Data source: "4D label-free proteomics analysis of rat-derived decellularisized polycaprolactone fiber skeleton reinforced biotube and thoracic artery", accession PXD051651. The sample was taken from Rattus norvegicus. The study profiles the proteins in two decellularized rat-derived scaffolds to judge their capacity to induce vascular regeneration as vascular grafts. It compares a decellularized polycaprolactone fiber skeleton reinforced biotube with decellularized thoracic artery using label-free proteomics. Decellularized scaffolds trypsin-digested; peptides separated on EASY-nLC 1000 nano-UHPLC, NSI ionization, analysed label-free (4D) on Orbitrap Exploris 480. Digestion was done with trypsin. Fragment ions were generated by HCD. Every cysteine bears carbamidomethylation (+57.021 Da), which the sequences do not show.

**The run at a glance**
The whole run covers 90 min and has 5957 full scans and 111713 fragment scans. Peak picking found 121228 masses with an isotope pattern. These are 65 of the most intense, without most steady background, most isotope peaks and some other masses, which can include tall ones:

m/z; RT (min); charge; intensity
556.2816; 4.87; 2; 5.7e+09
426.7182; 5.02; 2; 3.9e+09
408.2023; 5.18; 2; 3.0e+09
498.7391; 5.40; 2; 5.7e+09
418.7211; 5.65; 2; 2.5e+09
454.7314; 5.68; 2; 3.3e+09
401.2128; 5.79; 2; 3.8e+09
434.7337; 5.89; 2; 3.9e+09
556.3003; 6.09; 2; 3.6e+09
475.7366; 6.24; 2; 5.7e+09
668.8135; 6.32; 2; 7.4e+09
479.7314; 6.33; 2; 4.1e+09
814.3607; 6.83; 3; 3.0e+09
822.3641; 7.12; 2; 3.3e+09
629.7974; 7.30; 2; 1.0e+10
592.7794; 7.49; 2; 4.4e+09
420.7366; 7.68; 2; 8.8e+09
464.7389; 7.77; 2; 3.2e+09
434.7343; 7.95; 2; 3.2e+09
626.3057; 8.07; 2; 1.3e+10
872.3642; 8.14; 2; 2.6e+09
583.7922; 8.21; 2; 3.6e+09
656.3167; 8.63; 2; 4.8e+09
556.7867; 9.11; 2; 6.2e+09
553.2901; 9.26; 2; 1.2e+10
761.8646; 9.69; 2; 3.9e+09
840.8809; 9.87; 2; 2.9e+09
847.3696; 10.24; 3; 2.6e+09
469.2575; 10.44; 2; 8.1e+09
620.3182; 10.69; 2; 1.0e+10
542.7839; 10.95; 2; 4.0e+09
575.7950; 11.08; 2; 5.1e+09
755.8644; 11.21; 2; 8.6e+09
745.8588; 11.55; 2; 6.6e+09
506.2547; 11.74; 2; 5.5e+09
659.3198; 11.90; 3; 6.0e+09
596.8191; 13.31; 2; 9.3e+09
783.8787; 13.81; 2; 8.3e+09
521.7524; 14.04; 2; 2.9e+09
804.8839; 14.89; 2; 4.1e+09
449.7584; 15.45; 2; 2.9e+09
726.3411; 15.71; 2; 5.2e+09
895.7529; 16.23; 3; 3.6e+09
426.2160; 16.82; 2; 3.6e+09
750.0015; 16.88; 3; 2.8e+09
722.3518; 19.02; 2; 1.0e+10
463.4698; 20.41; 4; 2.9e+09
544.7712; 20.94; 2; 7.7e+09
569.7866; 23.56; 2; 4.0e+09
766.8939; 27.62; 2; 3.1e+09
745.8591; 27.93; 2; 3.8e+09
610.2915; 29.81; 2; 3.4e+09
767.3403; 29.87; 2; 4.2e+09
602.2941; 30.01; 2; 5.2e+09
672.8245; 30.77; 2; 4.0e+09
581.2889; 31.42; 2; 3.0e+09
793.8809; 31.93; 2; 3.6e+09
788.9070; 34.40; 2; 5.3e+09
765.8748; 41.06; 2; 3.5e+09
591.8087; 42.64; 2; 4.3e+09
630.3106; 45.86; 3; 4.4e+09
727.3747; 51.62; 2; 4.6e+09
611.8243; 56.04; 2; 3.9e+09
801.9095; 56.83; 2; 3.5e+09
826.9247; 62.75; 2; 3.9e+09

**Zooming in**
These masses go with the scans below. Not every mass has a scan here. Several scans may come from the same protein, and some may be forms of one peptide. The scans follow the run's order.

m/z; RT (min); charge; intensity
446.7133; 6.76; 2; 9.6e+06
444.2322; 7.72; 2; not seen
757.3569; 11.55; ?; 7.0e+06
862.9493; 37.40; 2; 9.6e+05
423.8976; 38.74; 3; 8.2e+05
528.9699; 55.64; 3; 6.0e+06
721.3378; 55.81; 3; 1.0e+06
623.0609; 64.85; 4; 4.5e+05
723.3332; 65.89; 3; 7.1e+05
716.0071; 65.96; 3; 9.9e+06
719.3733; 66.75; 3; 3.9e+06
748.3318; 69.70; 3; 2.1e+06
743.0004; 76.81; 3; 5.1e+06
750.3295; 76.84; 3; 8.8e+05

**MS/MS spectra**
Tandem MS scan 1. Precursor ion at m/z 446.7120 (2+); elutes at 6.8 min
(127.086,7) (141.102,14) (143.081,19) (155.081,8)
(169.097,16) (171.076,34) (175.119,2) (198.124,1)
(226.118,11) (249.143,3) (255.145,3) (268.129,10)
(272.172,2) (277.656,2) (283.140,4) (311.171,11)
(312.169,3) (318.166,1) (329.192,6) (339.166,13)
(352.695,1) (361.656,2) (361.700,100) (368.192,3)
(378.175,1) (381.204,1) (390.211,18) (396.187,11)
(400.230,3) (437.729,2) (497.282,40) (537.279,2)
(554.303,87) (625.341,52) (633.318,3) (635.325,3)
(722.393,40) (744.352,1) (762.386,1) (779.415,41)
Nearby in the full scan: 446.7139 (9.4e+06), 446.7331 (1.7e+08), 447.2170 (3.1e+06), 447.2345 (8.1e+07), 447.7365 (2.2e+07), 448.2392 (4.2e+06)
Peptide call: MQEEVTR - strong
Protein: Plectin (Plec, P30427)
Identified fragments:
(127.086,7) [?] (141.102,14) [?] (143.081,19) [?] (155.081,8) [?]
(169.097,16) [?] (171.076,34) [?] (175.119,2) [y1] (198.124,1) [?]
(226.118,11) [?] (249.143,3) [?] (255.145,3) [?] (268.129,10) [?]
(272.172,2) [?] (277.656,2) [?] (283.140,4) [?] (311.171,11) [?]
(312.169,3) [?] (318.166,1) [?] (329.192,6) [?] (339.166,13) [?]
(352.695,1) [?] (361.656,2) [?] (361.700,100) [?] (368.192,3) [?]
(378.175,1) [?] (381.204,1) [?] (390.211,18) [?] (396.187,11) [?]
(400.230,3) [?] (437.729,2) [?] (497.282,40) [?] (537.279,2) [?]
(554.303,87) [?] (625.341,52) [?] (633.318,3) [y5] (635.325,3) [?]
(722.393,40) [?] (744.352,1) [y6-NH3] (762.386,1) [?] (779.415,41) [?]

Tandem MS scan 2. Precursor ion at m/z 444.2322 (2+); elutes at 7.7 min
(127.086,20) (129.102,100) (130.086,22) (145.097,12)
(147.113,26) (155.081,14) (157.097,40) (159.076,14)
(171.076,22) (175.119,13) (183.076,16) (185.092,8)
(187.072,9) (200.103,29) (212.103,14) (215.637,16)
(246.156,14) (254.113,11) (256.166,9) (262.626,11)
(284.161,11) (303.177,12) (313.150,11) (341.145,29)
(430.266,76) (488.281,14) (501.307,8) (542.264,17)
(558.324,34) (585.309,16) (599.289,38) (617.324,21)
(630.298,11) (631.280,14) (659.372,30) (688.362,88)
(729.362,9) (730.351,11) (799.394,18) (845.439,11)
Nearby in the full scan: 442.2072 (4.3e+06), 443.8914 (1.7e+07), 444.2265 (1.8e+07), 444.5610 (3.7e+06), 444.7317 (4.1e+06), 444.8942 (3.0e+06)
Peptide call: AQAELEAR - very strong
Protein: Plectin (Plec, P30427)
Identified fragments:
(127.086,20) [?] (129.102,100) [?] (130.086,22) [?] (145.097,12) [?]
(147.113,26) [?] (155.081,14) [?] (157.097,40) [?] (159.076,14) [?]
(171.076,22) [?] (175.119,13) [y1] (183.076,16) [b2-NH3] (185.092,8) [?]
(187.072,9) [?] (200.103,29) [b2] (212.103,14) [?] (215.637,16) [?]
(246.156,14) [y2] (254.113,11) [b3-NH3] (256.166,9) [?] (262.626,11) [?]
(284.161,11) [?] (303.177,12) [?] (313.150,11) [?] (341.145,29) [?]
(430.266,76) [?] (488.281,14) [y4] (501.307,8) [?] (542.264,17) [?]
(558.324,34) [?] (585.309,16) [?] (599.289,38) [?] (617.324,21) [y5]
(630.298,11) [?] (631.280,14) [?] (659.372,30) [?] (688.362,88) [y6]
(729.362,9) [?] (730.351,11) [?] (799.394,18) [y7-NH3] (845.439,11) [?]

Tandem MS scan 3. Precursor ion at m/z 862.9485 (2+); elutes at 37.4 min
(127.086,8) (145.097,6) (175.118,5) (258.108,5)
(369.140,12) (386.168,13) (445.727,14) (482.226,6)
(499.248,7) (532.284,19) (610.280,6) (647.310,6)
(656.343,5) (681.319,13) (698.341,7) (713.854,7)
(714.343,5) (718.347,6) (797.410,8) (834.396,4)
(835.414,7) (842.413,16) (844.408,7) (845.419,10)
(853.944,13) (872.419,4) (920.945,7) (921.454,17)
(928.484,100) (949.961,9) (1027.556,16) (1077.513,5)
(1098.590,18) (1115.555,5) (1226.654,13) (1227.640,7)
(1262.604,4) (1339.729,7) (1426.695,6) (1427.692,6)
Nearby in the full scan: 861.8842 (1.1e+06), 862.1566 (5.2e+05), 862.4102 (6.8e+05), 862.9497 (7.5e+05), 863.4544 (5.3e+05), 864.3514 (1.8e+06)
Peptide call: QEQIQAVPIAN[+0.9840]SQAAR - very strong
Protein: Plectin (Plec, P30427)
Identified fragments:
(127.086,8) [?] (145.097,6) [?] (175.118,5) [y1] (258.108,5) [b2]
(369.140,12) [b3-NH3] (386.168,13) [b3] (445.727,14) [?] (482.226,6) [b4-NH3]
(499.248,7) [b4] (532.284,19) [y5] (610.280,6) [b5-NH3] (647.310,6) [y6]
(656.343,5) [?] (681.319,13) [b6-NH3] (698.341,7) [b6] (713.854,7) [?]
(714.343,5) [?] (718.347,6) [y7] (797.410,8) [b7] (834.396,4) [?]
(835.414,7) [?] (842.413,16) [?] (844.408,7) [?] (845.419,10) [?]
(853.944,13) [precursor-H2O^2] (872.419,4) [?] (920.945,7) [?] (921.454,17) [?]
(928.484,100) [y9] (949.961,9) [?] (1027.556,16) [y10] (1077.513,5) [?]
(1098.590,18) [y11] (1115.555,5) [?] (1226.654,13) [y12] (1227.640,7) [?]
(1262.604,4) [?] (1339.729,7) [y13] (1426.695,6) [?] (1427.692,6) [?]

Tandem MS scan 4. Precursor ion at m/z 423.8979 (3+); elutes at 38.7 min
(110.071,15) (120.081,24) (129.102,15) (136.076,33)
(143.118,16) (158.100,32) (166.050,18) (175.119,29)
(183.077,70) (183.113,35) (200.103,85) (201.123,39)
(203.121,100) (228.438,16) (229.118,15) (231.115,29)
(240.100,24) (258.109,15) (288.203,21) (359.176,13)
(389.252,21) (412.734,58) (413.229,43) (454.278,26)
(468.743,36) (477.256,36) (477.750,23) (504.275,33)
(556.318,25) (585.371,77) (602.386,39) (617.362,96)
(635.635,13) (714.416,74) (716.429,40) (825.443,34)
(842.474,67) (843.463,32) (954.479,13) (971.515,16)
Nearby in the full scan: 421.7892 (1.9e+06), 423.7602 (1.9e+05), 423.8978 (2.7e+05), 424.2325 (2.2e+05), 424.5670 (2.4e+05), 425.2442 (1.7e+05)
Peptide call: AQVEQELT[-18.0106]TLR - strong
Protein: Plectin (Plec, P30427)
Identified fragments:
(110.071,15) [?] (120.081,24) [?] (129.102,15) [?] (136.076,33) [?]
(143.118,16) [?] (158.100,32) [?] (166.050,18) [?] (175.119,29) [y1]
(183.077,70) [b2-NH3] (183.113,35) [?] (200.103,85) [b2] (201.123,39) [int(VE-CO)]
(203.121,100) [?] (228.438,16) [?] (229.118,15) [int(VE)] (231.115,29) [?]
(240.100,24) [int(EQ-H2O)] (258.109,15) [int(EQ)] (288.203,21) [y2] (359.176,13) [?]
(389.252,21) [y3] (412.734,58) [y7-H2O^2] (413.229,43) [y7-NH3^2] (454.278,26) [y4-H2O]
(468.743,36) [?] (477.256,36) [y8-H2O^2] (477.750,23) [y8-NH3^2] (504.275,33) [?]
(556.318,25) [?] (585.371,77) [y5] (602.386,39) [?] (617.362,96) [?]
(635.635,13) [?] (714.416,74) [y6] (716.429,40) [?] (825.443,34) [y7-NH3]
(842.474,67) [y7] (843.463,32) [?] (954.479,13) [?] (971.515,16) [y8]

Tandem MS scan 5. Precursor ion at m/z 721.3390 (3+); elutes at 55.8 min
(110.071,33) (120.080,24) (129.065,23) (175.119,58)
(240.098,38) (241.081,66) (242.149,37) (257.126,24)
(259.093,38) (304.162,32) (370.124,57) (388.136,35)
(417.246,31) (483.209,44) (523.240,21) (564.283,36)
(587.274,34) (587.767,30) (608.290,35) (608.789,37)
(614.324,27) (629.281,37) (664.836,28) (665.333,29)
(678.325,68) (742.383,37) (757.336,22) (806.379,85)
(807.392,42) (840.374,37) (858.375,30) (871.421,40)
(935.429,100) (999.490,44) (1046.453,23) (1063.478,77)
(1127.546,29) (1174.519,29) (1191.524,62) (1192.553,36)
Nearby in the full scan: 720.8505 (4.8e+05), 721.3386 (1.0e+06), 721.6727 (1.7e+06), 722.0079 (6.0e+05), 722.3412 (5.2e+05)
Peptide call: EEELQQTLQQEQNM[+15.9949]LER - very strong
Protein: Plectin (Plec, P30427)
Identified fragments:
(110.071,33) [?] (120.080,24) [?] (129.065,23) [?] (175.119,58) [y1]
(240.098,38) [?] (241.081,66) [b2-H2O] (242.149,37) [int(LQ)] (257.126,24) [int(QQ)]
(259.093,38) [b2] (304.162,32) [y2] (370.124,57) [b3-H2O] (388.136,35) [b3]
(417.246,31) [y3] (483.209,44) [b4-H2O] (523.240,21) [y8-H2O^2] (564.283,36) [y4]
(587.274,34) [y9-H2O^2] (587.767,30) [y9-NH3^2] (608.290,35) [?] (608.789,37) [?]
(614.324,27) [y5-CH4SO] (629.281,37) [b5] (664.836,28) [?] (665.333,29) [?]
(678.325,68) [y5] (742.383,37) [y6-CH4SO] (757.336,22) [b6] (806.379,85) [y6]
(807.392,42) [?] (840.374,37) [b7-H2O] (858.375,30) [b7] (871.421,40) [y7-CH4SO]
(935.429,100) [y7] (999.490,44) [y8-CH4SO] (1046.453,23) [y8-NH3] (1063.478,77) [y8]
(1127.546,29) [y9-CH4SO] (1174.519,29) [y9-NH3] (1191.524,62) [?] (1192.553,36) [?]

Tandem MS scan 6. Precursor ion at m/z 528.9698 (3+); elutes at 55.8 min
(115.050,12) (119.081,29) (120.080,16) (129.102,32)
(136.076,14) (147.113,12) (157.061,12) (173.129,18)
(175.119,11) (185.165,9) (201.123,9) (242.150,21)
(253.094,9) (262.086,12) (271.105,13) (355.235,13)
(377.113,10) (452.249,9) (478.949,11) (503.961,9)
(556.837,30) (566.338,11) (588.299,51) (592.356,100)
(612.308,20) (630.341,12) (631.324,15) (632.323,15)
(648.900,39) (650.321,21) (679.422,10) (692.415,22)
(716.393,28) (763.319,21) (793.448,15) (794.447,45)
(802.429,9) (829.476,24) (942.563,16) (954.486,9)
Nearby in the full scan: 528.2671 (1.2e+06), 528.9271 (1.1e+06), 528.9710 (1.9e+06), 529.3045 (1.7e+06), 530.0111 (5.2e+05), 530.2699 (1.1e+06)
Peptide call: GGSSIAGLLLKPTNEK - very strong
Protein: Plectin (Plec, P30427)
Identified fragments:
(115.050,12) [b2] (119.081,29) [?] (120.080,16) [?] (129.102,32) [y1-H2O]
(136.076,14) [?] (147.113,12) [y1] (157.061,12) [?] (173.129,18) [int(SI-CO)]
(175.119,11) [?] (185.165,9) [?] (201.123,9) [int(SI)] (242.150,21) [int(IAG)]
(253.094,9) [?] (262.086,12) [?] (271.105,13) [b4-H2O] (355.235,13) [int(IAGL)]
(377.113,10) [?] (452.249,9) [?] (478.949,11) [?] (503.961,9) [?]
(556.837,30) [y10^2] (566.338,11) [?] (588.299,51) [y5] (592.356,100) [y11^2]
(612.308,20) [?] (630.341,12) [?] (631.324,15) [?] (632.323,15) [?]
(648.900,39) [y12^2] (650.321,21) [?] (679.422,10) [?] (692.415,22) [y13^2]
(716.393,28) [y6] (763.319,21) [?] (793.448,15) [?] (794.447,45) [?]
(802.429,9) [?] (829.476,24) [y7] (942.563,16) [y8] (954.486,9) [?]

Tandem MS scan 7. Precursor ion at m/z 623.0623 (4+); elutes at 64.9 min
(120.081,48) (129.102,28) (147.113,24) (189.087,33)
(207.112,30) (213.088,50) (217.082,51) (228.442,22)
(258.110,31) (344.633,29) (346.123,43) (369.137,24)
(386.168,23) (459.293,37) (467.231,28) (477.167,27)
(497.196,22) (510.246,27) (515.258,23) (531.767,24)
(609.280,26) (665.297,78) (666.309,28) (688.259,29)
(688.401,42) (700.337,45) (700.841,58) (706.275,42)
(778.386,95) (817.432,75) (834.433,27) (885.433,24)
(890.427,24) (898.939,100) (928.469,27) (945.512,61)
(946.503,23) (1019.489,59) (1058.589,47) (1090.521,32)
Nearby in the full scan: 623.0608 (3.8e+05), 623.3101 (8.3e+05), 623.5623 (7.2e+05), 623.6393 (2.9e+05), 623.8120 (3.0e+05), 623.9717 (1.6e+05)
Peptide call: SEEMQTVQQEQILQETQALQK - very strong
Protein: Plectin (Plec, P30427)
Identified fragments:
(120.081,48) [?] (129.102,28) [y1-H2O] (147.113,24) [y1] (189.087,33) [a2]
(207.112,30) [?] (213.088,50) [?] (217.082,51) [b2] (228.442,22) [?]
(258.110,31) [?] (344.633,29) [?] (346.123,43) [b3] (369.137,24) [?]
(386.168,23) [int(QQE)] (459.293,37) [y4] (467.231,28) [?] (477.167,27) [b4]
(497.196,22) [?] (510.246,27) [?] (515.258,23) [?] (531.767,24) [?]
(609.280,26) [?] (665.297,78) [?] (666.309,28) [?] (688.259,29) [b6-H2O]
(688.401,42) [y6] (700.337,45) [?] (700.841,58) [?] (706.275,42) [b6]
(778.386,95) [?] (817.432,75) [?] (834.433,27) [y14-NH3^2] (885.433,24) [?]
(890.427,24) [?] (898.939,100) [?] (928.469,27) [y8-NH3] (945.512,61) [y8]
(946.503,23) [?] (1019.489,59) [?] (1058.589,47) [y9] (1090.521,32) [?]

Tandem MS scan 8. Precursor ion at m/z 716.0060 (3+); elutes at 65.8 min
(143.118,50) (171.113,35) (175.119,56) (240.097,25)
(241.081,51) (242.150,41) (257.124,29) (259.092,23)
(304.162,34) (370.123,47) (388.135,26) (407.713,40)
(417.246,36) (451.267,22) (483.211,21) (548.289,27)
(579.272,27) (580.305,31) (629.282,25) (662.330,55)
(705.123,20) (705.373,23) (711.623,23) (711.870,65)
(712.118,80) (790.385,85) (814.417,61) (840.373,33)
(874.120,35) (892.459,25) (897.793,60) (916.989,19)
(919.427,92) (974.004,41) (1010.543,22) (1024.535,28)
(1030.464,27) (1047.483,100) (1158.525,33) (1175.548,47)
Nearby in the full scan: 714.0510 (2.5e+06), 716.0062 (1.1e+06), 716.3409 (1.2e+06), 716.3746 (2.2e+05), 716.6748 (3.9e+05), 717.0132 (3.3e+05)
Compared with scan 5, this peptide measures about 16.00 Da lighter. Shared peaks include that scan's b2, b3, b5, y1, y2 and y3. Shifted by that mass: that scan's y4 to 548.289, y5 to 662.330, y6 to 790.385, y7 to 919.427, y8 to 1047.483.
Peptide call: EEELQQTLQQEQNMLER - very strong
Protein: Plectin (Plec, P30427)
Identified fragments:
(143.118,50) [?] (171.113,35) [?] (175.119,56) [y1] (240.097,25) [?]
(241.081,51) [b2-H2O] (242.150,41) [int(LQ)] (257.124,29) [int(QQ)] (259.092,23) [b2]
(304.162,34) [y2] (370.123,47) [b3-H2O] (388.135,26) [b3] (407.713,40) [?]
(417.246,36) [y3] (451.267,22) [?] (483.211,21) [b4-H2O] (548.289,27) [y4]
(579.272,27) [y9-H2O^2] (580.305,31) [?] (629.282,25) [b5] (662.330,55) [y5]
(705.123,20) [?] (705.373,23) [?] (711.623,23) [?] (711.870,65) [?]
(712.118,80) [?] (790.385,85) [y6] (814.417,61) [?] (840.373,33) [b7-H2O]
(874.120,35) [?] (892.459,25) [?] (897.793,60) [?] (916.989,19) [?]
(919.427,92) [y7] (974.004,41) [?] (1010.543,22) [?] (1024.535,28) [?]
(1030.464,27) [y8-NH3] (1047.483,100) [y8] (1158.525,33) [y9-NH3] (1175.548,47) [y9]

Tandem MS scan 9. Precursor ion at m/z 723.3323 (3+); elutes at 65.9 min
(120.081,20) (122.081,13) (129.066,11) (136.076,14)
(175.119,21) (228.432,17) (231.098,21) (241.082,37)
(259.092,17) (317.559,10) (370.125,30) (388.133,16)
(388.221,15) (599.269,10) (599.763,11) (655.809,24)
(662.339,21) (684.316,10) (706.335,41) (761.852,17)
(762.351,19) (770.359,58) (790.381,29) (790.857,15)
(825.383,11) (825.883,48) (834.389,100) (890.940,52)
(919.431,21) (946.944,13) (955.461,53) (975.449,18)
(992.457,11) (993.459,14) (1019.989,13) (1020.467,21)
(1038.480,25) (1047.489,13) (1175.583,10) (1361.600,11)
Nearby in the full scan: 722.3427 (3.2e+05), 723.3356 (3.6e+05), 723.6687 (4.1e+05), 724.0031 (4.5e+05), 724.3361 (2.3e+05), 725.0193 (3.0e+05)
Peptide call: no peptide assigned

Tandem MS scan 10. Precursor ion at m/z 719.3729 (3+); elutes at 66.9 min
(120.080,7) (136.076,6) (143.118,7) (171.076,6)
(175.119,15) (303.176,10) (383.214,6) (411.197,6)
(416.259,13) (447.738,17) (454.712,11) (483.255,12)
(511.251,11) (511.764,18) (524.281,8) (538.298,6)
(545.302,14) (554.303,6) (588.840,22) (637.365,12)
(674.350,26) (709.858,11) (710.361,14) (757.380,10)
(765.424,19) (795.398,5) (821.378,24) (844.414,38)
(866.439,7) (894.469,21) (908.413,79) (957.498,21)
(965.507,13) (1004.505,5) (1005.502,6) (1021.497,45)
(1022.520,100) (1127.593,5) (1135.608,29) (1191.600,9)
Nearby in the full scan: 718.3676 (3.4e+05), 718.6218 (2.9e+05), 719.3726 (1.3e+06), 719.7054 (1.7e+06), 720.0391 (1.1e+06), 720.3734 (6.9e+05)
Peptide call: VPAQQLQEAGILSM[+15.9949]EELQR - strong
Protein: Plectin (Plec, P30427)
Identified fragments:
(120.080,7) [?] (136.076,6) [?] (143.118,7) [?] (171.076,6) [?]
(175.119,15) [y1] (303.176,10) [y2] (383.214,6) [?] (411.197,6) [y6^2]
(416.259,13) [y3] (447.738,17) [?] (454.712,11) [y7^2] (483.255,12) [?]
(511.251,11) [y8^2] (511.764,18) [?] (524.281,8) [b5] (538.298,6) [int(PAQQL)]
(545.302,14) [y4] (554.303,6) [?] (588.840,22) [?] (637.365,12) [b6]
(674.350,26) [y5] (709.858,11) [?] (710.361,14) [?] (757.380,10) [y6-CH4SO]
(765.424,19) [b7] (795.398,5) [?] (821.378,24) [y6] (844.414,38) [y7-CH4SO]
(866.439,7) [?] (894.469,21) [b8] (908.413,79) [y7] (957.498,21) [y8-CH4SO]
(965.507,13) [b9] (1004.505,5) [b10-H2O] (1005.502,6) [b10-NH3] (1021.497,45) [y8]
(1022.520,100) [b10] (1127.593,5) [?] (1135.608,29) [b11] (1191.600,9) [y10]

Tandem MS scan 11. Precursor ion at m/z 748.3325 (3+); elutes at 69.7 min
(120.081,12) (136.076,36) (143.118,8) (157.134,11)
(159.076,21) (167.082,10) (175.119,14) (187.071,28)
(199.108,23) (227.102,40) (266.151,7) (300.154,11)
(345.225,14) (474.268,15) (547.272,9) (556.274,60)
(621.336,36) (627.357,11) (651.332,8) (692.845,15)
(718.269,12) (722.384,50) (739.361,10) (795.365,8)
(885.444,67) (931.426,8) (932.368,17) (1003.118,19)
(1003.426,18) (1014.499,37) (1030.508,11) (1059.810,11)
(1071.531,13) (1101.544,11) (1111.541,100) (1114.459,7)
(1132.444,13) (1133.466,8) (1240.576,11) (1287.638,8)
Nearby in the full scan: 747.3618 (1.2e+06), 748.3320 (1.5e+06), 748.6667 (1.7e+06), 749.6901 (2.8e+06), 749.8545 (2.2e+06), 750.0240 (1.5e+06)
Peptide call: DALDGPSM[+15.9949]EAEPEYTFEGLR - very strong
Protein: Plectin (Plec, P30427)
Identified fragments:
(120.081,12) [imm. F] (136.076,36) [imm. Y] (143.118,8) [?] (157.134,11) [?]
(159.076,21) [a2] (167.082,10) [?] (175.119,14) [y1] (187.071,28) [b2]
(199.108,23) [int(EP-CO)] (227.102,40) [int(EP)] (266.151,7) [?] (300.154,11) [b3]
(345.225,14) [y3] (474.268,15) [y4] (547.272,9) [y9-H2O^2] (556.274,60) [y9^2]
(621.336,36) [y5] (627.357,11) [?] (651.332,8) [?] (692.845,15) [?]
(718.269,12) [?] (722.384,50) [y6] (739.361,10) [?] (795.365,8) [?]
(885.444,67) [y7] (931.426,8) [?] (932.368,17) [b9] (1003.118,19) [?]
(1003.426,18) [?] (1014.499,37) [y8] (1030.508,11) [?] (1059.810,11) [?]
(1071.531,13) [?] (1101.544,11) [?] (1111.541,100) [y9] (1114.459,7) [?]
(1132.444,13) [b11] (1133.466,8) [?] (1240.576,11) [y10] (1287.638,8) [?]

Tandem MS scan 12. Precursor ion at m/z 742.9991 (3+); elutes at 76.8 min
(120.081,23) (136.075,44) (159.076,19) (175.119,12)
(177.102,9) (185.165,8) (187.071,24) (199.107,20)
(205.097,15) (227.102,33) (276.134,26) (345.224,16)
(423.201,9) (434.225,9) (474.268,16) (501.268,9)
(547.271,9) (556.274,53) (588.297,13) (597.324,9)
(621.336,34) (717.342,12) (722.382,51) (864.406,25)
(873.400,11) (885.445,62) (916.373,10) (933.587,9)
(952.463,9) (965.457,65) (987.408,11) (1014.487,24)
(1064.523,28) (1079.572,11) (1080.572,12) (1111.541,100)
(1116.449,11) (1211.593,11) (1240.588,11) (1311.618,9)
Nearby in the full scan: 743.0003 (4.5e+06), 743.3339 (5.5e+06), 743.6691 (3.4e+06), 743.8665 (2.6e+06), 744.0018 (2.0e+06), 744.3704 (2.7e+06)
Against scan 11, the neutral mass is about 16.00 Da lighter. Shared peaks include that scan's y4, y5, y6, y7, y8, y9, y9^2 and y10. Moved by the same mass: that scan's b9 to 916.373, b11 to 1116.449.
Peptide call: DALDGPSMEAEPEYTFEGLR - very strong
Protein: Plectin (Plec, P30427)
Identified fragments:
(120.081,23) [imm. F] (136.075,44) [imm. Y] (159.076,19) [a2] (175.119,12) [y1]
(177.102,9) [?] (185.165,8) [?] (187.071,24) [b2] (199.107,20) [int(EP-CO)]
(205.097,15) [?] (227.102,33) [int(EP)] (276.134,26) [?] (345.224,16) [y3]
(423.201,9) [?] (434.225,9) [y7-H2O^2] (474.268,16) [y4] (501.268,9) [?]
(547.271,9) [y9-H2O^2] (556.274,53) [y9^2] (588.297,13) [?] (597.324,9) [?]
(621.336,34) [y5] (717.342,12) [?] (722.382,51) [y6] (864.406,25) [?]
(873.400,11) [?] (885.445,62) [y7] (916.373,10) [b9] (933.587,9) [?]
(952.463,9) [?] (965.457,65) [?] (987.408,11) [b10] (1014.487,24) [y8]
(1064.523,28) [?] (1079.572,11) [?] (1080.572,12) [?] (1111.541,100) [y9]
(1116.449,11) [b11] (1211.593,11) [?] (1240.588,11) [y10] (1311.618,9) [y11]

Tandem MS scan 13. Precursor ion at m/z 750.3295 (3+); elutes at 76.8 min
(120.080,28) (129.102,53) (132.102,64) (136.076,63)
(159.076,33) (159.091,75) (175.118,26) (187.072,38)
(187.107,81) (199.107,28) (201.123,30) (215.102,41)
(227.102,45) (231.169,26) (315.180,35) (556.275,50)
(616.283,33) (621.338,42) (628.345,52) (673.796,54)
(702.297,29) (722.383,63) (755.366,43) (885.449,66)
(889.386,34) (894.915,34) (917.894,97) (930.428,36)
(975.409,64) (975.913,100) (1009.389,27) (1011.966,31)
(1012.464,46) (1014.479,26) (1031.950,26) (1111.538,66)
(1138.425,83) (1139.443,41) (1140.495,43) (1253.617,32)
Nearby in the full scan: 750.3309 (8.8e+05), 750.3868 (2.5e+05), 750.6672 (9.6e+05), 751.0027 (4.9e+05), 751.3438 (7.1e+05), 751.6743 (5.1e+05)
Compared with scan 12, the neutral mass is about 21.99 Da heavier. Shared peaks include that scan's b2, y1, y5, y6, y7, y8, y9 and y9^2. Shifted by that mass: scan 12's b10 to 1009.389, b11 to 1138.425.
Peptide call: DALDGPSMEAEPEYTFEGLR with a sodium ion in place of a proton (+21.982 Da) (unlocalised) - strong
Protein: Plectin (Plec, P30427)
Identified fragments:
(120.080,28) [imm. F] (129.102,53) [?] (132.102,64) [?] (136.076,63) [imm. Y]
(159.076,33) [a2] (159.091,75) [?] (175.118,26) [y1] (187.072,38) [b2]
(187.107,81) [?] (199.107,28) [int(EP-CO)] (201.123,30) [?] (215.102,41) [?]
(227.102,45) [int(EP)] (231.169,26) [?] (315.180,35) [?] (556.275,50) [y9^2]
(616.283,33) [?] (621.338,42) [y5] (628.345,52) [?] (673.796,54) [?]
(702.297,29) [?] (722.383,63) [y6] (755.366,43) [?] (885.449,66) [y7]
(889.386,34) [y15^2] (894.915,34) [?] (917.894,97) [y16^2] (930.428,36) [?]
(975.409,64) [y17^2] (975.913,100) [y17^2 isotope] (1009.389,27) [b10] (1011.966,31) [?]
(1012.464,46) [?] (1014.479,26) [y8] (1031.950,26) [y18^2] (1111.538,66) [y9]
(1138.425,83) [b11] (1139.443,41) [?] (1140.495,43) [?] (1253.617,32) [?]

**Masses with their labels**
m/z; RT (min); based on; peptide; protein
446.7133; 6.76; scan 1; MQEEVTR; Plec
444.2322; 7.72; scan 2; AQAELEAR; Plec
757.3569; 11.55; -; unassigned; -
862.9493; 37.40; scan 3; QEQIQAVPIAN[+0.9840]SQAAR; Plec
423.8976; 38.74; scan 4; AQVEQELT[-18.0106]TLR; Plec
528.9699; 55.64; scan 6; GGSSIAGLLLKPTNEK; Plec
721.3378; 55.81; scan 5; EEELQQTLQQEQNM[+15.9949]LER; Plec
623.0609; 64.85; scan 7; SEEMQTVQQEQILQETQALQK; Plec
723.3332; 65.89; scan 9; unassigned; -
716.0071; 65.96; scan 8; EEELQQTLQQEQNMLER; Plec
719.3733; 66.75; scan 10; VPAQQLQEAGILSM[+15.9949]EELQR; Plec
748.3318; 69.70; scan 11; DALDGPSM[+15.9949]EAEPEYTFEGLR; Plec
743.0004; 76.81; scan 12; DALDGPSMEAEPEYTFEGLR; Plec
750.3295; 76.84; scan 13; DALDGPSMEAEPEYTFEGLR with a sodium ion in place of a proton (+21.982 Da) (unlocalised); Plec

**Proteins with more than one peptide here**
- Scans 1, 2, 3, 4, 5, 6, 7, 8, 10, 11, 12 and 13: 9 peptides of Plectin (Plec, P30427). These scans cover residues 1370-1385, 1524-1531, 1537-1543, 2202-2218, 2322-2332, 2613-2633, 2771-2790, 2793-2811 and 2834-2849 of its 4687 residues.